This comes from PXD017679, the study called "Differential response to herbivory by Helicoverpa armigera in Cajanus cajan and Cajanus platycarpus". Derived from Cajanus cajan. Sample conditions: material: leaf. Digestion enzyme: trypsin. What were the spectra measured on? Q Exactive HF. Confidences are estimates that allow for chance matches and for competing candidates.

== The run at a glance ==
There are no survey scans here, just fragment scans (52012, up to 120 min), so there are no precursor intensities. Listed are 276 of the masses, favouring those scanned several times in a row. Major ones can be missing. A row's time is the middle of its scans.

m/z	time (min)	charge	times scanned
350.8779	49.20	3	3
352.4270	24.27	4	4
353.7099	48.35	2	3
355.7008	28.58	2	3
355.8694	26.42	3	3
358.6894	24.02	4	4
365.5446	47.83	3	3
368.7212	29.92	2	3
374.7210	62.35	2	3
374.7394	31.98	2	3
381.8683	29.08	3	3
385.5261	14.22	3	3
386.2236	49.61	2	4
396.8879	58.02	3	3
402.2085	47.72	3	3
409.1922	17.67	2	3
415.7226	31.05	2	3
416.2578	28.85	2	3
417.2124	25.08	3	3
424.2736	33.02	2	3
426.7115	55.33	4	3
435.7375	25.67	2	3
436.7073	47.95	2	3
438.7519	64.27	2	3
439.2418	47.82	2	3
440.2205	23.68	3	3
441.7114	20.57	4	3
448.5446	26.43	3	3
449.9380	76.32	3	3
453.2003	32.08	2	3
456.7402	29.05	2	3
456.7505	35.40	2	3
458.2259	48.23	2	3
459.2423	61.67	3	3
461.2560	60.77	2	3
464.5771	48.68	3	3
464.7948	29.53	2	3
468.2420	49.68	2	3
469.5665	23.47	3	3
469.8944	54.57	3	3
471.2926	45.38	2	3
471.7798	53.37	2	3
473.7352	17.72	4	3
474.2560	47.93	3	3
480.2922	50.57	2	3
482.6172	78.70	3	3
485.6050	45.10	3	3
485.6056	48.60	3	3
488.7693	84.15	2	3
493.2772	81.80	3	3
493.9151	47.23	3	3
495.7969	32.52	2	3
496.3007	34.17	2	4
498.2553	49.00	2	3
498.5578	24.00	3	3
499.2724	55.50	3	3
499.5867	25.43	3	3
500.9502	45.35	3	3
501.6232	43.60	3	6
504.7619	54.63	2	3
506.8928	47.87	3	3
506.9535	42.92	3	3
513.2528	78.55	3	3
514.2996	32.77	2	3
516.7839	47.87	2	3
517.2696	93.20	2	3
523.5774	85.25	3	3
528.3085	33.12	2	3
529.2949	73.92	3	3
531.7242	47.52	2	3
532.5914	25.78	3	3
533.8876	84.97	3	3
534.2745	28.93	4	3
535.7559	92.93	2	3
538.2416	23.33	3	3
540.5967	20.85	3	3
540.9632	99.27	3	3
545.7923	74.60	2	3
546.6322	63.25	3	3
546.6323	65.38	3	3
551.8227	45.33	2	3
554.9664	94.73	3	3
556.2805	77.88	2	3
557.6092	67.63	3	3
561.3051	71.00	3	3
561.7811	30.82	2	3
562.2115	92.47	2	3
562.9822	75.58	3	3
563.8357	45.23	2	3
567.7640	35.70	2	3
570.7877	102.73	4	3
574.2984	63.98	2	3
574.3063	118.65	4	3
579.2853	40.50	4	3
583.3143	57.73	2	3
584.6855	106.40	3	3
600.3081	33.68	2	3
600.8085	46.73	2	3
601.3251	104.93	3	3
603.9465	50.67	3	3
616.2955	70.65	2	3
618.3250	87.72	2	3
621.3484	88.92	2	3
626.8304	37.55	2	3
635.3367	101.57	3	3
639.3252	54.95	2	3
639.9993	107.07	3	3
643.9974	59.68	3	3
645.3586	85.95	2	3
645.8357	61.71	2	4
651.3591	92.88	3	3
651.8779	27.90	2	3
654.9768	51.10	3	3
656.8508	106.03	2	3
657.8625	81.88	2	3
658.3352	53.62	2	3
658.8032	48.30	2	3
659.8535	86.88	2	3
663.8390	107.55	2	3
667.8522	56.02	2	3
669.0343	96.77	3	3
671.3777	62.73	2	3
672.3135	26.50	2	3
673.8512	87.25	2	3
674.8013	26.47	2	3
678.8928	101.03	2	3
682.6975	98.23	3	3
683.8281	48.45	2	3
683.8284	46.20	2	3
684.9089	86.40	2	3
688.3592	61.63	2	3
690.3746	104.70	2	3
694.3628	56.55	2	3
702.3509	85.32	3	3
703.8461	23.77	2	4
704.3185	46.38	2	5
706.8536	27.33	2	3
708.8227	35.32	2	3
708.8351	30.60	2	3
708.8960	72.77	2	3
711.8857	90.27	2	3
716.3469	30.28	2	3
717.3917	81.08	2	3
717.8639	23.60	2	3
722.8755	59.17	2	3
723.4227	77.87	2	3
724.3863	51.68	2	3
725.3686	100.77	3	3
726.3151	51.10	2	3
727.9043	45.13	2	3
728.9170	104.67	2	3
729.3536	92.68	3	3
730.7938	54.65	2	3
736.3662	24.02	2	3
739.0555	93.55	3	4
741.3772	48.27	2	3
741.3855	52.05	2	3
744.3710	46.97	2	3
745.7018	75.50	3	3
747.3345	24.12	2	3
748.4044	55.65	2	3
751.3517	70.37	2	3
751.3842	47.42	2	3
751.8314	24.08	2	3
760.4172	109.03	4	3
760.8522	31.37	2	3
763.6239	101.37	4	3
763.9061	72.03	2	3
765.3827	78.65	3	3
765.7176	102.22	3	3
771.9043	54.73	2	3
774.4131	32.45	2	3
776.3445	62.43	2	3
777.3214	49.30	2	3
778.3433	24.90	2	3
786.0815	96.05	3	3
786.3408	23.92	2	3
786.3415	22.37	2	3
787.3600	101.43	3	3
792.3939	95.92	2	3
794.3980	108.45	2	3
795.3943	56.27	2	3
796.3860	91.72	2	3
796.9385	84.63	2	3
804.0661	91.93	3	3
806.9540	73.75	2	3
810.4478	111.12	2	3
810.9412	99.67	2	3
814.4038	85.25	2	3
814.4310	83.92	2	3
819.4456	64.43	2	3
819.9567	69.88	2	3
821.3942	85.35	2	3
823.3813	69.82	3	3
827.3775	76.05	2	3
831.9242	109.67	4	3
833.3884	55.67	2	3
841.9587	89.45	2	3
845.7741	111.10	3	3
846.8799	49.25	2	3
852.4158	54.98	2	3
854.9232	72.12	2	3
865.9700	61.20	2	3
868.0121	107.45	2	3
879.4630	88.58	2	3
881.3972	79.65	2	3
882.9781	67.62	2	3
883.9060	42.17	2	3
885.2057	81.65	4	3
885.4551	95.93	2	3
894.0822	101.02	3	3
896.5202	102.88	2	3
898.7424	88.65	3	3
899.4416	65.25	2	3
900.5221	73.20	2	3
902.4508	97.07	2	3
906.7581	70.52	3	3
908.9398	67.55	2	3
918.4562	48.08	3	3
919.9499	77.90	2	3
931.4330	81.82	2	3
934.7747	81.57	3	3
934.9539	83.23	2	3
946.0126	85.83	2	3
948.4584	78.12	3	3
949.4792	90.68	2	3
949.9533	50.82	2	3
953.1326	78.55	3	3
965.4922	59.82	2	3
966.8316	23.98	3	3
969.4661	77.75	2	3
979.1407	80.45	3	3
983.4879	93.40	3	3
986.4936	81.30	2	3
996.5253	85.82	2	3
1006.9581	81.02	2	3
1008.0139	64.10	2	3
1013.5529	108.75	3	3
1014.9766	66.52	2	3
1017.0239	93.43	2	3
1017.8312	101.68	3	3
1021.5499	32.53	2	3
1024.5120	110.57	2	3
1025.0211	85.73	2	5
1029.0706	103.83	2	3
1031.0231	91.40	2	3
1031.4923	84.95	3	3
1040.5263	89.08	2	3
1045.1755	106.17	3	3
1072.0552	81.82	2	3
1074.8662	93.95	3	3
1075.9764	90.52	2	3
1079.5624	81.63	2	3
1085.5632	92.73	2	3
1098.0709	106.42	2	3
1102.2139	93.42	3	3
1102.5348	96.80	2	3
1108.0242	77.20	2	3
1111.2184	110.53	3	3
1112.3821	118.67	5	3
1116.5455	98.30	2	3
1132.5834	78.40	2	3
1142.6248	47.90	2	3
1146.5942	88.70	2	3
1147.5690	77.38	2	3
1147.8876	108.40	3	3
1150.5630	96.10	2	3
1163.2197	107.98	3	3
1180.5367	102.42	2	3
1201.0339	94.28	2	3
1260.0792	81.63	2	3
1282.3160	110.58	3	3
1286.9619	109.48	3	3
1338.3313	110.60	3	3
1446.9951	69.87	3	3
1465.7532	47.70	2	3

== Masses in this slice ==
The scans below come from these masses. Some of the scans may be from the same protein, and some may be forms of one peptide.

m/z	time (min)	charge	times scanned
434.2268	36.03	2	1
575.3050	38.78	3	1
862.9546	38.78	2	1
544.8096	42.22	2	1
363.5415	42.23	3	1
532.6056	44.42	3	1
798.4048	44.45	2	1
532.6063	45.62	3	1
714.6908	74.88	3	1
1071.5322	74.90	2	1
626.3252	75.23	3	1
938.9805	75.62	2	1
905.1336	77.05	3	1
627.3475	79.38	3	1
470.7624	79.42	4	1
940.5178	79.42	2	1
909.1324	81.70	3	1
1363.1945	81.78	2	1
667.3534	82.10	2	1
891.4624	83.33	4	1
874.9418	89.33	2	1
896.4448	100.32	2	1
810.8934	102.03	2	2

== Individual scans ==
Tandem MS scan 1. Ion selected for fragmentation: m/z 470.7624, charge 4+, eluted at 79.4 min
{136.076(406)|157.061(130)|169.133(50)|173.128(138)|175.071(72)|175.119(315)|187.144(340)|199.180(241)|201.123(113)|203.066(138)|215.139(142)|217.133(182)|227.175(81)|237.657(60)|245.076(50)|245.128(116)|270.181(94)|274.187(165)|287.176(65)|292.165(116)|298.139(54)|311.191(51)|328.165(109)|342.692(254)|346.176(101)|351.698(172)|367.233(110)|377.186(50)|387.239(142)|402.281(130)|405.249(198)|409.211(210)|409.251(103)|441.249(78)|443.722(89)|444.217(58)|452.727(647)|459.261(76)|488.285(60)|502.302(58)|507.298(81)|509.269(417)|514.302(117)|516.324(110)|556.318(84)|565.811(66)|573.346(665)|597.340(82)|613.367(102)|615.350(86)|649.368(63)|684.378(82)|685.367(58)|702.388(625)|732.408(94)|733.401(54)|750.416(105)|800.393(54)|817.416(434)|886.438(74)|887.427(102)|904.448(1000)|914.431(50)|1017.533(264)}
Marked peaks: 175.119 y1+, 274.187 y2+, 402.281 y3+, 516.324 y4+, 573.346 y5+, 287.176 y5++, 702.388 y6+, 351.698 y6++, 817.416 y7+, 409.211 y7++, 904.448 y8+, 452.727 y8++, 1017.533 y9+, 509.269 y9++, 565.811 y10++, 292.165 b2+, 405.249 b3+, 502.302 b4+, 649.368 b5+, 750.416 b6+, 556.318 y5-NH3+, 684.378 y6-H2O+, 685.367 y6-NH3+, 342.692 y6-H2O++, 800.393 y7-NH3+, 886.438 y8-H2O+, 887.427 y8-NH3+, 443.722 y8-H2O++, 444.217 y8-NH3++, 387.239 b3-H2O+, 732.408 b6-H2O+, 173.128 internal LS-CO, 175.071 internal SD-CO, 187.144 internal TL-CO, 199.180 internal LL-CO, 201.123 internal LS, 203.066 internal SD, 215.139 internal TL, 217.133 internal PF-CO, 227.175 internal LL, 245.076 internal DE, 245.128 internal PF, 328.165 internal PFT-H2O, 346.176 internal PFT, 459.261 internal LPFT, 136.076 Imm-Y
Top hit: YKLPFTLLSDEGNKVR (prob. 99%)
From: Peroxiredoxin Q, chloroplastic (KK1_004085, A0A151SSQ1)

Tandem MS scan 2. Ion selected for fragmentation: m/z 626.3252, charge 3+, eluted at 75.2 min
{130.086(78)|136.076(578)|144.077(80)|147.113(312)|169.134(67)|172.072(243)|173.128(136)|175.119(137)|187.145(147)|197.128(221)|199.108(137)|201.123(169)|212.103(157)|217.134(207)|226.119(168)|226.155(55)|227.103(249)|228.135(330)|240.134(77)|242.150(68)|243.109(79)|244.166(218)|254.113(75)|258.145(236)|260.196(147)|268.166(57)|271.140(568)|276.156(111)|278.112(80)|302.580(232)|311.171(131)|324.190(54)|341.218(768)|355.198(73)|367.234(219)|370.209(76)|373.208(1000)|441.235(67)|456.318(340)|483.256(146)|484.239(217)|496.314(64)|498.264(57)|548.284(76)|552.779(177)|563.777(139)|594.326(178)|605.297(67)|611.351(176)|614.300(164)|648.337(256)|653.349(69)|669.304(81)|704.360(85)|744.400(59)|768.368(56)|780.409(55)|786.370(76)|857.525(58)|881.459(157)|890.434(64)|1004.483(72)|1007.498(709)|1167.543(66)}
Marked peaks: 147.113 y1+, 276.156 y2+, 373.208 y3+, 648.337 y5+, 890.434 y7+, 1004.483 y8+, 1167.543 y9+, 172.072 b2+, 271.140 b3+, 370.209 b4+, 498.264 b5+, 611.351 b6+, 130.086 y1-NH3+, 258.145 y2-H2O+, 355.198 y3-H2O+, 483.256 y4-H2O+, 484.239 y4-NH3+, 254.113 b3-NH3+, 594.326 b6-NH3+, 144.077 a2+, 199.108 internal PE-CO, 226.119 internal QP, 227.103 internal PE, 228.135 internal VQ, 242.150 internal QL, 243.109 internal NQ, 278.112 internal YN, 341.218 internal VQL, 136.076 Imm-Y
Top hit: NGVVQLVYNNQFQPEK (prob. 99%)
From: Peroxiredoxin Q, chloroplastic (KK1_004085, A0A151SSQ1)

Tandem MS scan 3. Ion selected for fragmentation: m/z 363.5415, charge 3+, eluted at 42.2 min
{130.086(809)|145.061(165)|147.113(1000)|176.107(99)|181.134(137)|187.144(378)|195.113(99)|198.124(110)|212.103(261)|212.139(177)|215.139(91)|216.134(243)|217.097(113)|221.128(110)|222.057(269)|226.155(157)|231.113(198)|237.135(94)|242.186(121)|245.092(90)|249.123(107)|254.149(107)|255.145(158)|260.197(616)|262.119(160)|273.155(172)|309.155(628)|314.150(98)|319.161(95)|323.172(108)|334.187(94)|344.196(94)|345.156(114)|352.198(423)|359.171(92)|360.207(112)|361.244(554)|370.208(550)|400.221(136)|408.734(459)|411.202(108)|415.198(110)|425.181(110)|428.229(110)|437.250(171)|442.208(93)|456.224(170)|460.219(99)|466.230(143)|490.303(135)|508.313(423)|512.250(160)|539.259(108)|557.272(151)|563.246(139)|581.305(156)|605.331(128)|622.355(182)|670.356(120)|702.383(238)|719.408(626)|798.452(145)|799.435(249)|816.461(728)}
Marked peaks: 147.113 y1+, 260.197 y2+, 361.244 y3+, 508.313 y4+, 622.355 y5+, 719.408 y6+, 360.207 y6++, 816.461 y7+, 408.734 y7++, 145.061 b2+, 273.155 b3+, 370.208 b4+, 581.305 b6+, 130.086 y1-NH3+, 242.186 y2-H2O+, 490.303 y4-H2O+, 605.331 y5-NH3+, 702.383 y6-NH3+, 798.452 y7-H2O+, 799.435 y7-NH3+, 400.221 y7-NH3++, 255.145 b3-H2O+, 352.198 b4-H2O+, 187.144 internal TL-CO, 195.113 internal PP, 198.124 internal SK-H2O, 212.103 internal PN, 215.139 internal TL, 216.134 internal SK, 221.128 internal FT-CO, 226.155 internal KP, 231.113 internal FT-H2O, 249.123 internal FT, 262.119 internal NF, 309.155 internal PPN, 359.171 internal PNF, 437.250 internal KPPN, 456.224 internal PPNF, 460.219 internal PNFT, 557.272 internal PPNFT, 670.356 internal PPNFTL
Top hit: GSKPPNFTLK (prob. 99%)
From: Peroxiredoxin Q, chloroplastic (KK1_004085, A0A151SSQ1)

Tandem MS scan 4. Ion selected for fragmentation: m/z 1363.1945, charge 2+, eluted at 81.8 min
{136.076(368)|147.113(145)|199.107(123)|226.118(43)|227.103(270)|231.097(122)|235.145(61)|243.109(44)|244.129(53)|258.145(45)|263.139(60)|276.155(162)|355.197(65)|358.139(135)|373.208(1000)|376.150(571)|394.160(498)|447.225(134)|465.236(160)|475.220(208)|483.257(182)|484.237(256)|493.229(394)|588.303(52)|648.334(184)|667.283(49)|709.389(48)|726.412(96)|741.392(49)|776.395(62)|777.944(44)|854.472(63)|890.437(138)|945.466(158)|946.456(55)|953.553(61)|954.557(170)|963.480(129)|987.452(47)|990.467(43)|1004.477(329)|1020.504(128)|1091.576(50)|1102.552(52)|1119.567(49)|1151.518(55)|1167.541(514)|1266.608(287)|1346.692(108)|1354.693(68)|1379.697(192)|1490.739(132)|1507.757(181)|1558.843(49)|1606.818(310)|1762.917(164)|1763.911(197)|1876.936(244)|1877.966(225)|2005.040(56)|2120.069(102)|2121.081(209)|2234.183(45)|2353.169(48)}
Against scan 2, the neutral mass is about 848.42 Da heavier. Recurring here: that scan's y1+, y2+, y3+, y5+, y7+, y8+ and y9+. Shifted by that mass: scan 2's b2+ to 1020.504 (b9+ here), b3+ to 1119.567 (b10+ here), b5+ to 1346.692 (b12+ here).
Marked peaks: 147.113 y1+, 276.155 y2+, 373.208 y3+, 648.334 y5+, 776.395 y6+, 890.437 y7+, 1004.477 y8+, 1167.541 y9+, 1266.608 y10+, 1379.697 y11+, 1507.757 y12+, 1606.818 y13+, 1762.917 y15+, 1876.936 y16+, 2005.040 y17+, 2120.069 y18+, 231.097 b2+, 394.160 b3+, 493.229 b4+, 963.480 b8+, 1020.504 b9+, 1119.567 b10+, 1346.692 b12+, 1558.843 b14+, 2353.169 b20+, 258.145 y2-H2O+, 355.197 y3-H2O+, 483.257 y4-H2O+, 484.237 y4-NH3+, 987.452 y8-NH3+, 1490.739 y12-NH3+, 376.150 b3-H2O+, 475.220 b4-H2O+, 588.303 b5-H2O+, 945.466 b8-H2O+, 946.456 b8-NH3+, 1102.552 b10-NH3+, 465.236 a4+, 1091.576 a10+, 1354.693 parent-NH3++, 199.107 internal PE-CO, 226.118 internal QP, 227.103 internal PE, 235.145 internal YV-CO, 243.109 internal NQ, 244.129 internal DK, 263.139 internal YV, 136.076 Imm-Y, 1763.911 y15+ M+1, 2121.081 y18+ M+1
Top hit: ETYVIDKNGVVQLVYNNQFQPEK (prob. 99%)
From: Peroxiredoxin Q, chloroplastic (KK1_004085, A0A151SSQ1)

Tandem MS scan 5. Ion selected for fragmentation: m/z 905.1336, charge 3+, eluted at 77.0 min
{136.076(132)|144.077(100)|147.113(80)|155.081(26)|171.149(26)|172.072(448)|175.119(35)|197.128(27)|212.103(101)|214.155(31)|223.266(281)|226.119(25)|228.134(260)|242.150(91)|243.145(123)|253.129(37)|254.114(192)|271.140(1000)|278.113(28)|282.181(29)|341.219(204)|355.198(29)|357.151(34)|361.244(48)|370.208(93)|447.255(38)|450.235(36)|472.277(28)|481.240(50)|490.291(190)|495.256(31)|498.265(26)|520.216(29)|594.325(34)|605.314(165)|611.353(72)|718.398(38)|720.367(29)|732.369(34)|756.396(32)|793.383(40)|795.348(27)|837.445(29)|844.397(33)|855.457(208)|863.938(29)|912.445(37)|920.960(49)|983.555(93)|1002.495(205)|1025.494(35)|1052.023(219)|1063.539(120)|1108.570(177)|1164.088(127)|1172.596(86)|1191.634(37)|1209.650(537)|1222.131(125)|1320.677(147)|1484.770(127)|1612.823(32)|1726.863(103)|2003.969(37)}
Compared with scan 2, the neutral mass is about 836.43 Da heavier. The peaks in common include scan 2's b2+, b3+, b4+, b5+, b6+ and y1+. Moved by the same mass: scan 2's y3+ to 1209.650 (y10+ here), y5+ to 1484.770 (y12+ here), y7+ to 1726.863 (y14+ here), y9+ to 2003.969 (y16+ here).
Marked peaks: 147.113 y1+, 361.244 y3+, 490.291 y4+, 605.314 y5+, 718.398 y6+, 855.457 y7+, 983.555 y8+, 1209.650 y10+, 1484.770 y12+, 1612.823 y13+, 1726.863 y14+, 863.938 y14++, 920.960 y15++, 2003.969 y16+, 1002.495 y16++, 1052.023 y17++, 1108.570 y18++, 1172.596 y19++, 1222.131 y20++, 172.072 b2+, 271.140 b3+, 370.208 b4+, 498.265 b5+, 611.353 b6+, 472.277 y4-H2O+, 837.445 y7-H2O+, 1191.634 y10-H2O+, 1320.677 y11-NH3+, 912.445 y15-NH3++, 1164.088 y19-NH3++, 253.129 b3-H2O+, 254.114 b3-NH3+, 481.240 b5-NH3+, 594.325 b6-NH3+, 144.077 a2+, 243.145 a3+, 214.155 internal QL-CO, 226.119 internal QP, 228.134 internal VQ, 242.150 internal QL, 278.113 internal YN, 341.219 internal VQL, 355.198 internal PEK, 357.151 internal NNQ, 520.216 internal YNNQ, 720.367 internal PEKHID, 136.076 Imm-Y
Top hit: NGVVQLVYNNQFQPEKHIDETLK (prob. 99%)
From: Peroxiredoxin Q, chloroplastic (KK1_004085, A0A151SSQ1)

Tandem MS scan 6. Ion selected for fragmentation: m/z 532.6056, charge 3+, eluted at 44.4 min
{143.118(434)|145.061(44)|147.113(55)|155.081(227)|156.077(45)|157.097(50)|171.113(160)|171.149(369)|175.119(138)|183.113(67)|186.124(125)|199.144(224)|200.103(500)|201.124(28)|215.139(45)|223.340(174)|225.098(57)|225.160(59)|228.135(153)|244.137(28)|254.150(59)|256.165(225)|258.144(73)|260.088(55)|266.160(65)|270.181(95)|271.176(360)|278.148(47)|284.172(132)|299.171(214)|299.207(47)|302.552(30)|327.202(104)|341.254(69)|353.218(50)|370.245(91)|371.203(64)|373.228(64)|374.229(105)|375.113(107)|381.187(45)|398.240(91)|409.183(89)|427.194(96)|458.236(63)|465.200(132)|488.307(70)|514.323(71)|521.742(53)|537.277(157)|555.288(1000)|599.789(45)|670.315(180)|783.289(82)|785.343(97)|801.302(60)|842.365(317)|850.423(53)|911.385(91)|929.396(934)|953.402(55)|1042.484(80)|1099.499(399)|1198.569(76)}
Marked peaks: 147.113 y1+, 284.172 y2+, 371.203 y3+, 458.236 y4+, 555.288 y5+, 278.148 y5++, 670.315 y6+, 785.343 y7+, 842.365 y8+, 929.396 y9+, 465.200 y9++, 1042.484 y10+, 521.742 y10++, 1099.499 y11+, 1198.569 y12+, 599.789 y12++, 200.103 b3+, 299.171 b4+, 398.240 b5+, 266.160 y2-H2O+, 537.277 y5-H2O+, 911.385 y9-H2O+, 271.176 a4+, 370.245 a5+, 143.118 internal AV-CO, 145.061 internal SG, 157.097 internal VG, 171.113 internal AV, 171.149 internal VV-CO, 183.113 internal IS-H2O, 199.144 internal VV, 201.124 internal IS, 225.098 internal SH, 228.135 internal GAV, 256.165 internal VVG, 258.144 internal GIS, 260.088 internal SGD, 270.181 internal AVV, 327.202 internal GAVV, 375.113 internal SGDD, 409.183 internal PSSH
Top hit: AGAVVVGISGDDPSSHK (prob. 99%)
From: Peroxiredoxin Q, chloroplastic (KK1_004085, A0A151SSQ1)

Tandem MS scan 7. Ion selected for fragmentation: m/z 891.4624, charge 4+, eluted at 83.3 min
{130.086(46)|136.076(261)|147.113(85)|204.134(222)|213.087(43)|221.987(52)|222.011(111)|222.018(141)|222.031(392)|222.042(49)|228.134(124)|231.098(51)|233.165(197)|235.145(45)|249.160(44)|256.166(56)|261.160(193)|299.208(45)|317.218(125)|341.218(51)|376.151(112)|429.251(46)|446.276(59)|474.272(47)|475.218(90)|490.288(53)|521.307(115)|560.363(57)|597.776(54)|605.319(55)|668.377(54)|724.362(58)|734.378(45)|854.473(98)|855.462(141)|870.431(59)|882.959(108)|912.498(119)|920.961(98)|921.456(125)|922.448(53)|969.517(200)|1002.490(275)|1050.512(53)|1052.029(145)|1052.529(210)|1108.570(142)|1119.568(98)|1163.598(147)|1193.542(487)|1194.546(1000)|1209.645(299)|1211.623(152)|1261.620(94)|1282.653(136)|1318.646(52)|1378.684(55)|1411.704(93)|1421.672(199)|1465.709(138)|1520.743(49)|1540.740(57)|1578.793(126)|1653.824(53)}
Marked peaks: 147.113 y1+, 490.288 y4+, 605.319 y5+, 855.462 y7+, 1209.645 y10+, 920.961 y15++, 1002.490 y16++, 1052.029 y17++, 1108.570 y18++, 231.098 b2+, 1119.568 b10+, 130.086 y1-NH3+, 734.378 y12-NH3++, 1163.598 y19-H2O++, 213.087 b2-H2O+, 376.151 b3-H2O+, 475.218 b4-H2O+, 256.166 internal GVV, 341.218 internal VQL, 136.076 Imm-Y, 921.456 y15++ M+1, 1052.529 y17++ M+1
Top hit: ETYVIDKNGVVQLVYNNQFQPEKHIDETLK picked at isotope +1 (prob. 90%)
From: Peroxiredoxin Q, chloroplastic (KK1_004085, A0A151SSQ1)

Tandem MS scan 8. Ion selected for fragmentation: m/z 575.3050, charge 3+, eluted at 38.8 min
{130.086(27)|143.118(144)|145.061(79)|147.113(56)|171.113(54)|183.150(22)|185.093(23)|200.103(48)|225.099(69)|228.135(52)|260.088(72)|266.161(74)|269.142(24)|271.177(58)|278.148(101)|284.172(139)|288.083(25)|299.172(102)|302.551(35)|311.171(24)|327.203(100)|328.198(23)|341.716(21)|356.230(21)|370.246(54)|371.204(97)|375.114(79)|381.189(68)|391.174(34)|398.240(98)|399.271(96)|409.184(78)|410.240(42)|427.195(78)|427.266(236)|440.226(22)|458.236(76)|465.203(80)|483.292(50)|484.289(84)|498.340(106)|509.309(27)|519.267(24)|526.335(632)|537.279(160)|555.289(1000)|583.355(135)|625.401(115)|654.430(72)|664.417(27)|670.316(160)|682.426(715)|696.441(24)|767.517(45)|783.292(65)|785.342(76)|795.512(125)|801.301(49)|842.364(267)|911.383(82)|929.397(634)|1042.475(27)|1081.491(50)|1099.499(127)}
Compared with scan 6, this peptide measures about 128.10 Da heavier. Shared peaks include scan 6's y5++, y6+, y7+, y8+, y9+, y9++, y10+ and y11+. Shifted by that mass: scan 6's b3+ to 328.198 (b4+ here), b4+ to 427.266 (b5+ here), b5+ to 526.335 (b6+ here).
Marked peaks: 147.113 y1+, 284.172 y2+, 371.204 y3+, 458.236 y4+, 555.289 y5+, 278.148 y5++, 670.316 y6+, 785.342 y7+, 842.364 y8+, 929.397 y9+, 465.203 y9++, 1042.475 y10+, 1099.499 y11+, 328.198 b4+, 427.266 b5+, 526.335 b6+, 625.401 b7+, 682.426 b8+, 341.716 b8++, 795.512 b9+, 130.086 y1-NH3+, 266.161 y2-H2O+, 440.226 y4-H2O+, 537.279 y5-H2O+, 269.142 y5-H2O++, 911.383 y9-H2O+, 1081.491 y11-H2O+, 311.171 b4-NH3+, 410.240 b5-NH3+, 509.309 b6-NH3+, 664.417 b8-H2O+, 399.271 a5+, 498.340 a6+, 654.430 a8+, 767.517 a9+, 143.118 internal AV-CO, 145.061 internal SG, 171.113 internal AV, 185.093 internal PS, 200.103 internal AGA, 225.099 internal SH, 228.135 internal GAV, 260.088 internal SGD, 288.083 internal GDD, 299.172 internal AGAV, 327.203 internal GAVV, 375.114 internal SGDD, 409.184 internal PSSH
Top hit: KAGAVVVGISGDDPSSHK (prob. 99%)
From: Peroxiredoxin Q, chloroplastic (KK1_004085, A0A151SSQ1)

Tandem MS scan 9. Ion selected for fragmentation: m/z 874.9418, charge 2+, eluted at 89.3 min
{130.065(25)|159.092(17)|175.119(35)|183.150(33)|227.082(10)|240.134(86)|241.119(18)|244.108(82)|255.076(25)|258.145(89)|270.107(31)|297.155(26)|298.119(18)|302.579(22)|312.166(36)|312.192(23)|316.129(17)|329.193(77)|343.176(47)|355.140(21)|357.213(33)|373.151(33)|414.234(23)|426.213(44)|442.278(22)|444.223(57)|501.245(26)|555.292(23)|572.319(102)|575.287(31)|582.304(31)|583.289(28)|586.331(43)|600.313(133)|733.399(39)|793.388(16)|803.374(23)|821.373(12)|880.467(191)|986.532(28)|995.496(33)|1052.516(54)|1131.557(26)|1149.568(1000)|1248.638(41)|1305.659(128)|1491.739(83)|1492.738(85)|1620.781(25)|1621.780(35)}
Marked peaks: 175.119 y1+, 329.193 y3+, 442.278 y4+, 586.331 y6+, 733.399 y7+, 880.467 y8+, 995.496 y9+, 1052.516 y10+, 1149.568 y11+, 575.287 y11++, 1248.638 y12+, 1305.659 y13+, 1491.739 y14+, 1620.781 y15+, 258.145 b2+, 444.223 b3+, 501.245 b4+, 600.313 b5+, 312.166 y3-NH3+, 1131.557 y11-H2O+, 240.134 b2-H2O+, 241.119 b2-NH3+, 426.213 b3-H2O+, 582.304 b5-H2O+, 583.289 b5-NH3+, 572.319 a5+, 244.108 internal WG, 270.107 internal PGD, 298.119 internal EW-H2O, 316.129 internal EW, 343.176 internal WGV, 355.140 internal EWG-H2O, 373.151 internal EWG, 159.092 Imm-W, 1492.738 y14+ M+1, 1621.780 y15+ M+1
Top hit: KEWGVPGDFFGSLPGR (prob. 99%)
From: Peroxiredoxin Q, chloroplastic (KK1_004085, A0A151SSQ1)

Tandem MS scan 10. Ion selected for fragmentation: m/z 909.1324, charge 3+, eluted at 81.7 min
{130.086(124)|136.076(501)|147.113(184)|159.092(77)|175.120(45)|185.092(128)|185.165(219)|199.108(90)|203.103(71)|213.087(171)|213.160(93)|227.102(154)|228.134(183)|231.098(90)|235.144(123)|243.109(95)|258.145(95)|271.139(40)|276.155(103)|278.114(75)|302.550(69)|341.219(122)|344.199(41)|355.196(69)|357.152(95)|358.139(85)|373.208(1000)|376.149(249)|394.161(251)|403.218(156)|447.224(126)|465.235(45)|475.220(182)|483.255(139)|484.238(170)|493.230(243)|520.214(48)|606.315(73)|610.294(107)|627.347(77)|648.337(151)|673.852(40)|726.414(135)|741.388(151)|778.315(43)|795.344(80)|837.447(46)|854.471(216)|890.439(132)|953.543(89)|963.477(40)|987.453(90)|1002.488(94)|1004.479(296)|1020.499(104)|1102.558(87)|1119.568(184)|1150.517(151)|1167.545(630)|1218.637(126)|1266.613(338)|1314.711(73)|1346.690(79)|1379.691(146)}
Same neutral mass as scan 4, at another charge and at about the same time. The peaks in common include that scan's y2+, y3+, y5+, y7+, y8+, y9+, y10+ and y11+.
Marked peaks: 147.113 y1+, 276.155 y2+, 373.208 y3+, 648.337 y5+, 890.439 y7+, 1004.479 y8+, 1167.545 y9+, 1266.613 y10+, 1379.691 y11+, 231.098 b2+, 394.161 b3+, 493.230 b4+, 606.315 b5+, 963.477 b8+, 1020.499 b9+, 1119.568 b10+, 1218.637 b11+, 1346.690 b12+, 673.852 b12++, 130.086 y1-NH3+, 258.145 y2-H2O+, 355.196 y3-H2O+, 483.255 y4-H2O+, 484.238 y4-NH3+, 987.453 y8-NH3+, 1150.517 y9-NH3+, 213.087 b2-H2O+, 376.149 b3-H2O+, 475.220 b4-H2O+, 1002.488 b9-H2O+, 203.103 a2+, 465.235 a4+, 185.165 internal VI-CO, 199.108 internal PE-CO, 213.160 internal VI, 227.102 internal PE, 228.134 internal VQ, 243.109 internal NQ, 271.139 internal NGV, 278.114 internal YN, 341.219 internal VQL, 357.152 internal NNQ, 520.214 internal YNNQ, 136.076 Imm-Y
Top hit: ETYVIDKNGVVQLVYNNQFQPEK (prob. 99%)
From: Peroxiredoxin Q, chloroplastic (KK1_004085, A0A151SSQ1)

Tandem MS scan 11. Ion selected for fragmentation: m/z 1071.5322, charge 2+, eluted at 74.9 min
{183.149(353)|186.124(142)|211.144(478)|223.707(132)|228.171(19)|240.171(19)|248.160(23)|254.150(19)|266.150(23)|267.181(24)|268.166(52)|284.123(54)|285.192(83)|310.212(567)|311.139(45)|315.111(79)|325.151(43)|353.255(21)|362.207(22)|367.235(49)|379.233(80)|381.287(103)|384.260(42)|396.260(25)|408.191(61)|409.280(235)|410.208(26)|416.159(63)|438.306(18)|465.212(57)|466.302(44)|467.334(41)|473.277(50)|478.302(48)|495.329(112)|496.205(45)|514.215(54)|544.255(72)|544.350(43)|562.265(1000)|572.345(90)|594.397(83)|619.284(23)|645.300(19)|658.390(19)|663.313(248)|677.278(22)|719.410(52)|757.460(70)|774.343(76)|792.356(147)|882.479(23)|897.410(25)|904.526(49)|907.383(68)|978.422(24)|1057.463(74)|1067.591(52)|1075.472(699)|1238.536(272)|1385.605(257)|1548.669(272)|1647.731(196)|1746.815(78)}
Marked peaks: 248.160 y2+, 408.191 y3+, 465.212 y4+, 562.265 y5+, 663.313 y6+, 792.356 y7+, 907.383 y8+, 978.422 y9+, 1075.472 y10+, 1238.536 y11+, 1385.605 y12+, 1548.669 y13+, 1647.731 y14+, 1746.815 y15+, 186.124 b2+, 396.260 b4+, 495.329 b5+, 594.397 b6+, 757.460 b7+, 904.526 b8+, 1067.591 b9+, 544.255 y5-H2O+, 645.300 y6-H2O+, 774.343 y7-H2O+, 1057.463 y10-H2O+, 266.150 b3-NH3+, 379.233 b4-NH3+, 478.302 b5-NH3+, 467.334 a5+, 183.149 internal PI-CO, 211.144 internal PI, 284.123 internal PAD, 310.212 internal PIV, 311.139 internal YF, 315.111 internal PGC(+57.02), 362.207 internal VVY, 409.280 internal PIVV, 410.208 internal VYF, 416.159 internal TPGC(+57.02), 438.306 internal KPIV, 514.215 internal PADET, 572.345 internal PIVVY, 719.410 internal PIVVYF
Top hit: GKPIVVYFYPADETPGC(+57.02)TK (prob. 99%)
From: Peroxiredoxin Q, chloroplastic (KK1_004085, A0A151SSQ1)

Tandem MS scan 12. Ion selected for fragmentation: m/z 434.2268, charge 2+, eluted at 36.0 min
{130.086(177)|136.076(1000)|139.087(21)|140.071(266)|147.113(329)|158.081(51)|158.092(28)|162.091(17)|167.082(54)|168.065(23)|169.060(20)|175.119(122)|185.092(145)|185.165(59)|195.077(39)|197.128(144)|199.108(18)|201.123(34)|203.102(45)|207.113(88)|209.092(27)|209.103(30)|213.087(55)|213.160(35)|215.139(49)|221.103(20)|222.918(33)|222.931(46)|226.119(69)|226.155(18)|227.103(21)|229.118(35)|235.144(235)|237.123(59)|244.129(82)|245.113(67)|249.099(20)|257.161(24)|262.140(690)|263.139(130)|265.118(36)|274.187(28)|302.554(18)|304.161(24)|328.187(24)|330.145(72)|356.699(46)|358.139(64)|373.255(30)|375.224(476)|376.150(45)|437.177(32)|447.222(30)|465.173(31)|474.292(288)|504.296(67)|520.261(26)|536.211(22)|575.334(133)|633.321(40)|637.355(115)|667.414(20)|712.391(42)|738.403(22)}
Marked peaks: 147.113 y1+, 262.140 y2+, 375.224 y3+, 474.292 y4+, 637.355 y5+, 738.403 y6+, 130.086 y1-NH3+, 244.129 y2-H2O+, 245.113 y2-NH3+, 213.087 b2-H2O+, 376.150 b3-H2O+, 203.102 a2+, 185.165 internal VI-CO, 201.123 internal ID-CO, 213.160 internal VI, 229.118 internal ID, 235.144 internal YV-CO, 237.123 internal TY-CO, 263.139 internal YV, 265.118 internal TY, 328.187 internal VID, 136.076 Imm-Y
Top hit: ETYVIDK (prob. 99%)
From: Peroxiredoxin Q, chloroplastic (KK1_004085, A0A151SSQ1)

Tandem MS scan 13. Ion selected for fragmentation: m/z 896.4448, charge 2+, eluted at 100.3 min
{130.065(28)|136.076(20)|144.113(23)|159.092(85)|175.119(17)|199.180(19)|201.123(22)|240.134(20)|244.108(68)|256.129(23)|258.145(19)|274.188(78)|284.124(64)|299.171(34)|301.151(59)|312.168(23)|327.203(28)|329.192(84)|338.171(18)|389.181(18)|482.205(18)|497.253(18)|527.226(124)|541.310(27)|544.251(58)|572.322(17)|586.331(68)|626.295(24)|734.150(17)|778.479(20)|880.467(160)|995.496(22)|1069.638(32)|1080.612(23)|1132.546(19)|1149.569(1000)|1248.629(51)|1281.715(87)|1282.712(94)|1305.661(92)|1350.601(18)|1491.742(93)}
Against scan 9, this peptide measures about 43.01 Da heavier. Recurring here: that scan's y3+, y6+, y8+, y9+, y11+, y12+, y13+ and y14+. Moved by the same mass: scan 9's b2+ to 301.151, b4+ to 544.251.
Marked peaks: 175.119 y1+, 329.192 y3+, 586.331 y6+, 880.467 y8+, 995.496 y9+, 1149.569 y11+, 1248.629 y12+, 1305.661 y13+, 1491.742 y14+, 301.151 b2+, 544.251 b4+, 1350.601 b12+, 312.168 y3-NH3+, 1132.546 y11-NH3+, 284.124 b2-NH3+, 527.226 b4-NH3+, 626.295 b5-NH3+, 144.113 a1+, 201.123 internal SL, 240.134 internal GSL-H2O, 244.108 internal WG, 258.145 internal GSL, 159.092 Imm-W
Top hit: K(+43.01)EWGVPGDFFGSLPGR (prob. 70%); (+43.01)-KEWGVPGDFFGSLPGR (prob. 20%)
Localization is not certain.
From: Peroxiredoxin Q, chloroplastic (KK1_004085, A0A151SSQ1)

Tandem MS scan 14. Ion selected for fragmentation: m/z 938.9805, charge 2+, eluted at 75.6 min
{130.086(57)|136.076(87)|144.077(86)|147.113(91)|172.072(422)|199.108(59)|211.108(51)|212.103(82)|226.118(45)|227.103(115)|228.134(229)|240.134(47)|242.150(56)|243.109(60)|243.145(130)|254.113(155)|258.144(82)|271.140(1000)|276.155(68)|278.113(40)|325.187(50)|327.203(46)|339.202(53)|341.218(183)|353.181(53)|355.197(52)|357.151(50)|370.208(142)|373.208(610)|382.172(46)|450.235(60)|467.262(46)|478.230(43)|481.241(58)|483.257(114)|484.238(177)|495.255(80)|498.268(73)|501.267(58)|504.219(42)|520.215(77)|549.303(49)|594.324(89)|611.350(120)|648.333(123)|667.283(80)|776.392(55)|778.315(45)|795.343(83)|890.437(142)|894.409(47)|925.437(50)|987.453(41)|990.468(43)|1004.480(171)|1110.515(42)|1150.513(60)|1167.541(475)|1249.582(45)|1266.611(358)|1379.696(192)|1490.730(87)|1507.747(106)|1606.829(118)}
Same neutral mass as scan 2, at another charge and at about the same time. Shared peaks include scan 2's b6+, y1+, y2+, y3+, y5+, y7+, y8+ and y9+.
Marked peaks: 147.113 y1+, 276.155 y2+, 373.208 y3+, 501.267 y4+, 648.333 y5+, 776.392 y6+, 890.437 y7+, 1004.480 y8+, 1167.541 y9+, 1266.611 y10+, 1379.696 y11+, 1507.747 y12+, 1606.829 y13+, 172.072 b2+, 271.140 b3+, 370.208 b4+, 498.268 b5+, 611.350 b6+, 130.086 y1-NH3+, 258.144 y2-H2O+, 355.197 y3-H2O+, 483.257 y4-H2O+, 484.238 y4-NH3+, 987.453 y8-NH3+, 1150.513 y9-NH3+, 1249.582 y10-NH3+, 1490.730 y12-NH3+, 254.113 b3-NH3+, 353.181 b4-NH3+, 481.241 b5-NH3+, 594.324 b6-NH3+, 144.077 a2+, 243.145 a3+, 199.108 internal PE-CO, 226.118 internal QP, 227.103 internal PE, 228.134 internal VQ, 242.150 internal QL, 243.109 internal NQ, 278.113 internal YN, 327.203 internal VVQ, 341.218 internal VQL, 357.151 internal NNQ, 504.219 internal NNQF, 520.215 internal YNNQ, 136.076 Imm-Y
Top hit: NGVVQLVYNNQFQPEK (prob. 99%)
From: Peroxiredoxin Q, chloroplastic (KK1_004085, A0A151SSQ1)

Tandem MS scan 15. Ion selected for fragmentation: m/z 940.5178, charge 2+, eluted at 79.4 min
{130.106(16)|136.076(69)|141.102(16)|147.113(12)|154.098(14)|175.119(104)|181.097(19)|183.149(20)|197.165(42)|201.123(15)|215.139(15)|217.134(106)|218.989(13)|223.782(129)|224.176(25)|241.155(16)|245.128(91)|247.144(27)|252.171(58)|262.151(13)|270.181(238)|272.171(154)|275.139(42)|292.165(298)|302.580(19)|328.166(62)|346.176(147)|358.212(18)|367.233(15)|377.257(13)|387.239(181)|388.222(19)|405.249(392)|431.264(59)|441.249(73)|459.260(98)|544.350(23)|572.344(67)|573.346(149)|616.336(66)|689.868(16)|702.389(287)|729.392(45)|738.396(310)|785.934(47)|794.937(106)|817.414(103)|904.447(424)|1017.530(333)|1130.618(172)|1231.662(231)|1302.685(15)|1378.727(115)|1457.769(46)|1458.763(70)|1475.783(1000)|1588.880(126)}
Same neutral mass as scan 1, in a different charge state and at about the same time. Recurring here: scan 1's b2+, b3+, y1+, y5+, y6+, y7+, y8+ and y9+.
Marked peaks: 175.119 y1+, 573.346 y5+, 702.389 y6+, 817.414 y7+, 904.447 y8+, 1017.530 y9+, 1130.618 y10+, 1231.662 y11+, 616.336 y11++, 1378.727 y12+, 689.868 y12++, 1475.783 y13+, 738.396 y13++, 1588.880 y14+, 794.937 y14++, 292.165 b2+, 405.249 b3+, 1457.769 y13-H2O+, 1458.763 y13-NH3+, 729.392 y13-H2O++, 785.934 y14-H2O++, 275.139 b2-NH3+, 387.239 b3-H2O+, 388.222 b3-NH3+, 377.257 a3+, 201.123 internal LS, 215.139 internal TL, 217.134 internal PF-CO, 245.128 internal PF, 328.166 internal PFT-H2O, 346.176 internal PFT, 358.212 internal LPF, 459.260 internal LPFT, 572.344 internal PFTLL, 136.076 Imm-Y
Top hit: YKLPFTLLSDEGNKVR (prob. 99%)
From: Peroxiredoxin Q, chloroplastic (KK1_004085, A0A151SSQ1)

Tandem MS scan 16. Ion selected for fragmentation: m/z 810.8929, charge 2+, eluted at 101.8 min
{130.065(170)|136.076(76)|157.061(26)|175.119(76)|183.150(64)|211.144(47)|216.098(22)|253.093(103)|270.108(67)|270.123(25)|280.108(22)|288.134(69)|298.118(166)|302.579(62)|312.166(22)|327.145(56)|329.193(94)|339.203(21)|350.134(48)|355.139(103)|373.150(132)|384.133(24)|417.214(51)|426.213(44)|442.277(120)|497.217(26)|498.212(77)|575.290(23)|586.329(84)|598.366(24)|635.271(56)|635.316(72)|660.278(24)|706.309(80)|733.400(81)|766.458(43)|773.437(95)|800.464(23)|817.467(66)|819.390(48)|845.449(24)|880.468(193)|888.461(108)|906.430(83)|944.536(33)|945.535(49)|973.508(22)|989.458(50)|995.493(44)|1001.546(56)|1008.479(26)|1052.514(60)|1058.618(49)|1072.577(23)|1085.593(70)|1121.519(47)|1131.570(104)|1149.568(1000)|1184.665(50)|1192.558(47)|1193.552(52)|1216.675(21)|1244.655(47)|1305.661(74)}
Relative to scan 9, the neutral mass is about 128.10 Da lighter. Recurring here: scan 9's y6+, y7+, y8+, y9+, y10+, y11+, y11++ and y13+. Moved by the same mass: that scan's b4+ to 373.150 (b3+ here).
Marked peaks: 175.119 y1+, 329.193 y3+, 442.277 y4+, 586.329 y6+, 733.400 y7+, 880.468 y8+, 995.493 y9+, 1052.514 y10+, 1149.568 y11+, 575.290 y11++, 1305.661 y13+, 373.150 b3+, 312.166 y3-NH3+, 298.118 b2-H2O+, 355.139 b3-H2O+, 288.134 a2+, 183.150 internal LP-CO, 211.144 internal LP, 270.108 internal PGD
Top hit: EWGVPGDFFGSLPGR (prob. 99%)
From: Peroxiredoxin Q, chloroplastic (KK1_004085, A0A151SSQ1)

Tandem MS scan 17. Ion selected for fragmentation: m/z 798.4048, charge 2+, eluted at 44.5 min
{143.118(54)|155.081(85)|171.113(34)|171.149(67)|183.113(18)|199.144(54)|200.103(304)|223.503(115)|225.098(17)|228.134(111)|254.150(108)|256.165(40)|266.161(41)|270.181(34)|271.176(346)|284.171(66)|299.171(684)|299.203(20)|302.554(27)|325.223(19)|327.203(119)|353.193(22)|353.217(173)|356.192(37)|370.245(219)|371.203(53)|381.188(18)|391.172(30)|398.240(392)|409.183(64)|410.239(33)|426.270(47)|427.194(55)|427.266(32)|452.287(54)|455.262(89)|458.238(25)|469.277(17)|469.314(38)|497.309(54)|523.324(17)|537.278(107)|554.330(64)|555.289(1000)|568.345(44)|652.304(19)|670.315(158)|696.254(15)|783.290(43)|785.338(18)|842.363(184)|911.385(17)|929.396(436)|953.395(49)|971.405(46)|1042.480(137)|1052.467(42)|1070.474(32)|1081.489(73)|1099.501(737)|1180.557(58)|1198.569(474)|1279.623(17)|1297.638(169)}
The same neutral mass as scan 6, in a different charge state and at about the same time. Shared peaks include scan 6's y5+, y6+, y7+, y8+, y9+, y10+, y11+ and y12+.
Marked peaks: 284.171 y2+, 371.203 y3+, 458.238 y4+, 555.289 y5+, 670.315 y6+, 785.338 y7+, 842.363 y8+, 929.396 y9+, 1042.480 y10+, 1099.501 y11+, 1198.569 y12+, 1297.638 y13+, 200.103 b3+, 299.171 b4+, 398.240 b5+, 497.309 b6+, 554.330 b7+, 266.161 y2-H2O+, 353.193 y3-H2O+, 537.278 y5-H2O+, 652.304 y6-H2O+, 911.385 y9-H2O+, 1081.489 y11-H2O+, 1180.557 y12-H2O+, 1279.623 y13-H2O+, 271.176 a4+, 370.245 a5+, 469.314 a6+, 143.118 internal AV-CO, 171.113 internal AV, 171.149 internal VV-CO, 199.144 internal VV, 225.098 internal SH, 228.134 internal GAV, 256.165 internal VVG, 270.181 internal AVV, 327.203 internal GAVV, 409.183 internal PSSH
Top hit: AGAVVVGISGDDPSSHK (prob. 99%)
From: Peroxiredoxin Q, chloroplastic (KK1_004085, A0A151SSQ1)

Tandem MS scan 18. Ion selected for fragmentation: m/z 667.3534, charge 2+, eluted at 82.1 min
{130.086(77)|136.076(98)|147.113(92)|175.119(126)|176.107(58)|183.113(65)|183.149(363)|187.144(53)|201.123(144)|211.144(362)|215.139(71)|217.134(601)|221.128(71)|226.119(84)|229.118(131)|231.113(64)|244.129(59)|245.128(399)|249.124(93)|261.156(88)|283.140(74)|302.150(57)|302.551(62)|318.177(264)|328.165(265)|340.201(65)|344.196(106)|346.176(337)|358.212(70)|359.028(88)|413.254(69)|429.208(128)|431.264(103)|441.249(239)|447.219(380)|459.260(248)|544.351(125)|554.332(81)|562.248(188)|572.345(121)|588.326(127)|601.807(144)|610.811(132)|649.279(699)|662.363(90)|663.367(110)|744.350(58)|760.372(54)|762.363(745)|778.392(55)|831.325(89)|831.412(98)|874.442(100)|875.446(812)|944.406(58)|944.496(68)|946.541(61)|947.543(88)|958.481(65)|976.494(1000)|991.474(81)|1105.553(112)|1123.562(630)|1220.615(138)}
Marked peaks: 147.113 y1+, 261.156 y2+, 318.177 y3+, 447.219 y4+, 562.248 y5+, 649.279 y6+, 762.363 y7+, 875.446 y8+, 976.494 y9+, 1123.562 y10+, 1220.615 y11+, 610.811 y11++, 211.144 b2+, 358.212 b3+, 459.260 b4+, 572.345 b5+, 130.086 y1-NH3+, 244.129 y2-NH3+, 429.208 y4-H2O+, 744.350 y7-H2O+, 958.481 y9-H2O+, 1105.553 y10-H2O+, 601.807 y11-H2O++, 340.201 b3-H2O+, 441.249 b4-H2O+, 554.332 b5-H2O+, 183.149 a2+, 431.264 a4+, 544.351 a5+, 183.113 internal LS-H2O, 187.144 internal TL-CO, 201.123 internal LS, 215.139 internal TL, 217.134 internal PF-CO, 221.128 internal FT-CO, 231.113 internal FT-H2O, 245.128 internal PF, 249.124 internal FT, 328.165 internal PFT-H2O, 346.176 internal PFT
Top hit: LPFTLLSDEGNK (prob. 99%)
From: Peroxiredoxin Q, chloroplastic (KK1_004085, A0A151SSQ1)

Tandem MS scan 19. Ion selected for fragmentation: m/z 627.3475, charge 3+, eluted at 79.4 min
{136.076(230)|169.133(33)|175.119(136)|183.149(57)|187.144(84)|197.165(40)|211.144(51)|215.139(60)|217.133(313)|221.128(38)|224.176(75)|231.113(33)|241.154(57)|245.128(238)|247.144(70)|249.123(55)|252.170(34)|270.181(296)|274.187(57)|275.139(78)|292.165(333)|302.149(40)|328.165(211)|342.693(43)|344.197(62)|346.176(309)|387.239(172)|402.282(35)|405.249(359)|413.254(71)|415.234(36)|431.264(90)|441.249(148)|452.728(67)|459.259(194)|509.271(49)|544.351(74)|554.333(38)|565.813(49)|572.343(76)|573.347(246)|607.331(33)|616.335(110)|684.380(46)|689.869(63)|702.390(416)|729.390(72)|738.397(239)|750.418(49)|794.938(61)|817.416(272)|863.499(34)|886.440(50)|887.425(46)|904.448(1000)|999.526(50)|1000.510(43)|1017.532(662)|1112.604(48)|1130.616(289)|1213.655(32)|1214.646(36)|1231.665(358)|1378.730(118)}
Same neutral mass as scan 1, at another charge and at about the same time. Shared peaks include that scan's y5+, y6+, y7+, y8+, y8++, y9+, y9++ and y10++.
Marked peaks: 175.119 y1+, 274.187 y2+, 402.282 y3+, 573.347 y5+, 702.390 y6+, 817.416 y7+, 904.448 y8+, 452.728 y8++, 1017.532 y9+, 509.271 y9++, 1130.616 y10+, 565.813 y10++, 1231.665 y11+, 616.335 y11++, 1378.730 y12+, 689.869 y12++, 738.397 y13++, 794.938 y14++, 292.165 b2+, 405.249 b3+, 750.418 b6+, 863.499 b7+, 684.380 y6-H2O+, 342.693 y6-H2O++, 886.440 y8-H2O+, 887.425 y8-NH3+, 999.526 y9-H2O+, 1000.510 y9-NH3+, 1112.604 y10-H2O+, 1213.655 y11-H2O+, 1214.646 y11-NH3+, 607.331 y11-H2O++, 729.390 y13-H2O++, 275.139 b2-NH3+, 387.239 b3-H2O+, 183.149 internal LP-CO, 187.144 internal TL-CO, 211.144 internal LP, 215.139 internal TL, 217.133 internal PF-CO, 221.128 internal FT-CO, 231.113 internal FT-H2O, 245.128 internal PF, 249.123 internal FT, 328.165 internal PFT-H2O, 346.176 internal PFT, 459.259 internal LPFT, 572.343 internal PFTLL, 136.076 Imm-Y
Top hit: YKLPFTLLSDEGNKVR (prob. 99%)
From: Peroxiredoxin Q, chloroplastic (KK1_004085, A0A151SSQ1)

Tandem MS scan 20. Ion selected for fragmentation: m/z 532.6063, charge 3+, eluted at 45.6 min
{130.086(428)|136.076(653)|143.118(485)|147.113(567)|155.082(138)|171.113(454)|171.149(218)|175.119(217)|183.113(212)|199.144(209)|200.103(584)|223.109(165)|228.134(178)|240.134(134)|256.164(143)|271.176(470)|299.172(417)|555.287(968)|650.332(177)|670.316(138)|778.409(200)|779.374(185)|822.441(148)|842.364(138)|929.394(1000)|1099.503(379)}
Same neutral mass as scan 17, in a different charge state. Shared peaks include scan 17's b3+, b4+, y5+, y6+, y8+, y9+ and y11+.
Marked peaks: 147.113 y1+, 555.287 y5+, 670.316 y6+, 842.364 y8+, 929.394 y9+, 1099.503 y11+, 200.103 b3+, 299.172 b4+, 130.086 y1-NH3+, 271.176 a4+, 143.118 internal AV-CO, 171.113 internal AV, 171.149 internal VV-CO, 199.144 internal VV, 228.134 internal GAV, 256.164 internal VVG
Top hit: AGAVVVGISGDDPSSHK (prob. 99%)
From: Peroxiredoxin Q, chloroplastic (KK1_004085, A0A151SSQ1)

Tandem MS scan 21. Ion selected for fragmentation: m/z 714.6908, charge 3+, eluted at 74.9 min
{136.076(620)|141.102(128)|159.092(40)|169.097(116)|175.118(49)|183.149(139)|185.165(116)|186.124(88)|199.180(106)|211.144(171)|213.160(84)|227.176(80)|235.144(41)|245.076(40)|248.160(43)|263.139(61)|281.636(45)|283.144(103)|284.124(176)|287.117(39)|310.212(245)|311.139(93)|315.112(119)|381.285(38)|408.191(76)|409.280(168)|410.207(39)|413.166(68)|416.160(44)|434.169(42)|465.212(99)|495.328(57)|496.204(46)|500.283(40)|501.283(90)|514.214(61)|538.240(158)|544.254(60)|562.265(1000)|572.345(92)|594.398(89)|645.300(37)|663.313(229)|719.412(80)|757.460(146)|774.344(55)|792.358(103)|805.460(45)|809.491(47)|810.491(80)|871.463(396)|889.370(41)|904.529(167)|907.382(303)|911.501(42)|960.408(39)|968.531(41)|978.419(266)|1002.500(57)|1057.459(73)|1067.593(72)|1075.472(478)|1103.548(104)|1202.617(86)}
The same neutral mass as scan 11, at another charge and at about the same time. Recurring here: scan 11's y3+, y4+, y5+, y6+, y7+, y8+, y9+ and y10+.
Marked peaks: 248.160 y2+, 408.191 y3+, 465.212 y4+, 562.265 y5+, 281.636 y5++, 663.313 y6+, 792.358 y7+, 907.382 y8+, 978.419 y9+, 1075.472 y10+, 538.240 y10++, 186.124 b2+, 495.328 b5+, 594.398 b6+, 757.460 b7+, 904.529 b8+, 1067.593 b9+, 544.254 y5-H2O+, 645.300 y6-H2O+, 774.344 y7-H2O+, 889.370 y8-H2O+, 960.408 y9-H2O+, 1057.459 y10-H2O+, 169.097 b2-NH3+, 183.149 internal PI-CO, 185.165 internal IV-CO, 211.144 internal PI, 213.160 internal IV, 235.144 internal VY-CO, 245.076 internal DE, 263.139 internal VY, 283.144 internal YF-CO, 284.124 internal PAD, 310.212 internal PIV, 311.139 internal YF, 315.112 internal PGC(+57.02), 409.280 internal PIVV, 410.207 internal VYF, 413.166 internal PADE, 416.160 internal TPGC(+57.02), 514.214 internal PADET, 572.345 internal PIVVY, 719.412 internal PIVVYF, 136.076 Imm-Y
Top hit: GKPIVVYFYPADETPGC(+57.02)TK (prob. 99%)
From: Peroxiredoxin Q, chloroplastic (KK1_004085, A0A151SSQ1)

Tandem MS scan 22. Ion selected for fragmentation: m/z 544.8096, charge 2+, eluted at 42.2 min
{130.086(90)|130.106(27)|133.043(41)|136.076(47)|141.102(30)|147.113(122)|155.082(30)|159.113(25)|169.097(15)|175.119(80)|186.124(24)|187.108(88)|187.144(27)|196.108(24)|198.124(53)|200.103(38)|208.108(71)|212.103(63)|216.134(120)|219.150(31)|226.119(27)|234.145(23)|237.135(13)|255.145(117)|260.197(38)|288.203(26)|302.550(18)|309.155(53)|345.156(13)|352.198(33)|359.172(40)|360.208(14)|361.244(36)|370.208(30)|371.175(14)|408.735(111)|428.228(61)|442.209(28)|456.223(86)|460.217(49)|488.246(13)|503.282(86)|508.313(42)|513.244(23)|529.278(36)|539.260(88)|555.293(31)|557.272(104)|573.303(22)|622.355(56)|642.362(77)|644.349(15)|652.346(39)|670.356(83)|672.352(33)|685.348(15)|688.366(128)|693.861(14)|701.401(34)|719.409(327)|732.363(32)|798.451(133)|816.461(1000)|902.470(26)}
Same neutral mass as scan 3, in a different charge state and at about the same time. The peaks in common include scan 3's y2+, y3+, y4+, y5+, y6+, y6++, y7+ and y7++.
Marked peaks: 147.113 y1+, 260.197 y2+, 361.244 y3+, 508.313 y4+, 622.355 y5+, 719.409 y6+, 360.208 y6++, 816.461 y7+, 408.735 y7++, 370.208 b4+, 130.086 y1-NH3+, 701.401 y6-H2O+, 798.451 y7-H2O+, 255.145 b3-H2O+, 352.198 b4-H2O+, 198.124 internal SK-H2O, 212.103 internal PN, 216.134 internal SK, 309.155 internal PPN, 359.172 internal PNF, 456.223 internal PPNF, 460.217 internal PNFT, 557.272 internal PPNFT, 573.303 internal PNFTL, 670.356 internal PPNFTL
Top hit: GSKPPNFTLK (prob. 99%)
From: Peroxiredoxin Q, chloroplastic (KK1_004085, A0A151SSQ1)

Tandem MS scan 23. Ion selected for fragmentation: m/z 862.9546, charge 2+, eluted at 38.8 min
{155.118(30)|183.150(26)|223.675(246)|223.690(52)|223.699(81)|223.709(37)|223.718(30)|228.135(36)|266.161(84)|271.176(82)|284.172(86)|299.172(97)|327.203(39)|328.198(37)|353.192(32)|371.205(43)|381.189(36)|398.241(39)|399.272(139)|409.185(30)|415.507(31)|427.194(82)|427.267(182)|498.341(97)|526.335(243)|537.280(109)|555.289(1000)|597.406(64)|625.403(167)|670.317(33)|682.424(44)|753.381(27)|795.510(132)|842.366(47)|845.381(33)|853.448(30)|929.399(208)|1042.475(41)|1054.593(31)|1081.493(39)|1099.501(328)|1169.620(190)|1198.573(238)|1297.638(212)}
Marked peaks: 284.172 y2+, 371.205 y3+, 555.289 y5+, 670.317 y6+, 842.366 y8+, 929.399 y9+, 1042.475 y10+, 1099.501 y11+, 1198.573 y12+, 1297.638 y13+, 328.198 b4+, 427.267 b5+, 526.335 b6+, 625.403 b7+, 682.424 b8+, 795.510 b9+, 1054.593 b12+, 1169.620 b13+, 266.161 y2-H2O+, 353.192 y3-H2O+, 537.280 y5-H2O+, 1081.493 y11-H2O+, 399.272 a5+, 498.341 a6+, 597.406 a7+, 853.448 parent-H2O++, 228.135 internal GAV, 299.172 internal AGAV, 327.203 internal GAVV, 409.185 internal PSSH
Top hit: KAGAVVVGISGDDPSSHK picked at isotope +1 (prob. 99%)
From: Peroxiredoxin Q, chloroplastic (KK1_004085, A0A151SSQ1)

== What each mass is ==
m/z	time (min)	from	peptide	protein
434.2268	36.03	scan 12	ETYVIDK	Peroxiredoxin Q, chloroplastic (A0A151SSQ1)
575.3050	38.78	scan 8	KAGAVVVGISGDDPSSHK	Peroxiredoxin Q, chloroplastic (A0A151SSQ1)
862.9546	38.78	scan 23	KAGAVVVGISGDDPSSHK picked at isotope +1	Peroxiredoxin Q, chloroplastic (A0A151SSQ1)
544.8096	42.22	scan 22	GSKPPNFTLK	Peroxiredoxin Q, chloroplastic (A0A151SSQ1)
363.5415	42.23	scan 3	GSKPPNFTLK	Peroxiredoxin Q, chloroplastic (A0A151SSQ1)
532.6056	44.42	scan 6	AGAVVVGISGDDPSSHK	Peroxiredoxin Q, chloroplastic (A0A151SSQ1)
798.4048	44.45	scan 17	AGAVVVGISGDDPSSHK	Peroxiredoxin Q, chloroplastic (A0A151SSQ1)
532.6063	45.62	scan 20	AGAVVVGISGDDPSSHK	Peroxiredoxin Q, chloroplastic (A0A151SSQ1)
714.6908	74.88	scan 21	GKPIVVYFYPADETPGC(+57.02)TK	Peroxiredoxin Q, chloroplastic (A0A151SSQ1)
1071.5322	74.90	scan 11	GKPIVVYFYPADETPGC(+57.02)TK	Peroxiredoxin Q, chloroplastic (A0A151SSQ1)
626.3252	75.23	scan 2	NGVVQLVYNNQFQPEK	Peroxiredoxin Q, chloroplastic (A0A151SSQ1)
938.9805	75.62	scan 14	NGVVQLVYNNQFQPEK	Peroxiredoxin Q, chloroplastic (A0A151SSQ1)
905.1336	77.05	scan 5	NGVVQLVYNNQFQPEKHIDETLK	Peroxiredoxin Q, chloroplastic (A0A151SSQ1)
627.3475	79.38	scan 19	YKLPFTLLSDEGNKVR	Peroxiredoxin Q, chloroplastic (A0A151SSQ1)
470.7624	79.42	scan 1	YKLPFTLLSDEGNKVR	Peroxiredoxin Q, chloroplastic (A0A151SSQ1)
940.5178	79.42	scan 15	YKLPFTLLSDEGNKVR	Peroxiredoxin Q, chloroplastic (A0A151SSQ1)
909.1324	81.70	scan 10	ETYVIDKNGVVQLVYNNQFQPEK	Peroxiredoxin Q, chloroplastic (A0A151SSQ1)
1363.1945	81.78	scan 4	ETYVIDKNGVVQLVYNNQFQPEK	Peroxiredoxin Q, chloroplastic (A0A151SSQ1)
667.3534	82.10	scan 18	LPFTLLSDEGNK	Peroxiredoxin Q, chloroplastic (A0A151SSQ1)
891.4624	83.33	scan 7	ETYVIDKNGVVQLVYNNQFQPEKHIDETLK picked at isotope +1	Peroxiredoxin Q, chloroplastic (A0A151SSQ1)
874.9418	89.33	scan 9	KEWGVPGDFFGSLPGR	Peroxiredoxin Q, chloroplastic (A0A151SSQ1)
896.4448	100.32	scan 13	K(+43.01)EWGVPGDFFGSLPGR (site uncertain)	Peroxiredoxin Q, chloroplastic (A0A151SSQ1)
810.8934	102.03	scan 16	EWGVPGDFFGSLPGR	Peroxiredoxin Q, chloroplastic (A0A151SSQ1)

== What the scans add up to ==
- Scans 1, 2, 3, 4, 5, 6, 7, 8, 9, 10, 11, 12, 13, 14, 15, 16, 17, 18, 19, 20, 21, 22 and 23: 13 peptides of Peroxiredoxin Q, chloroplastic (KK1_004085, A0A151SSQ1). These scans cover residues 69-78, 92-110, 124-141 and 147-208 of its 213 residues.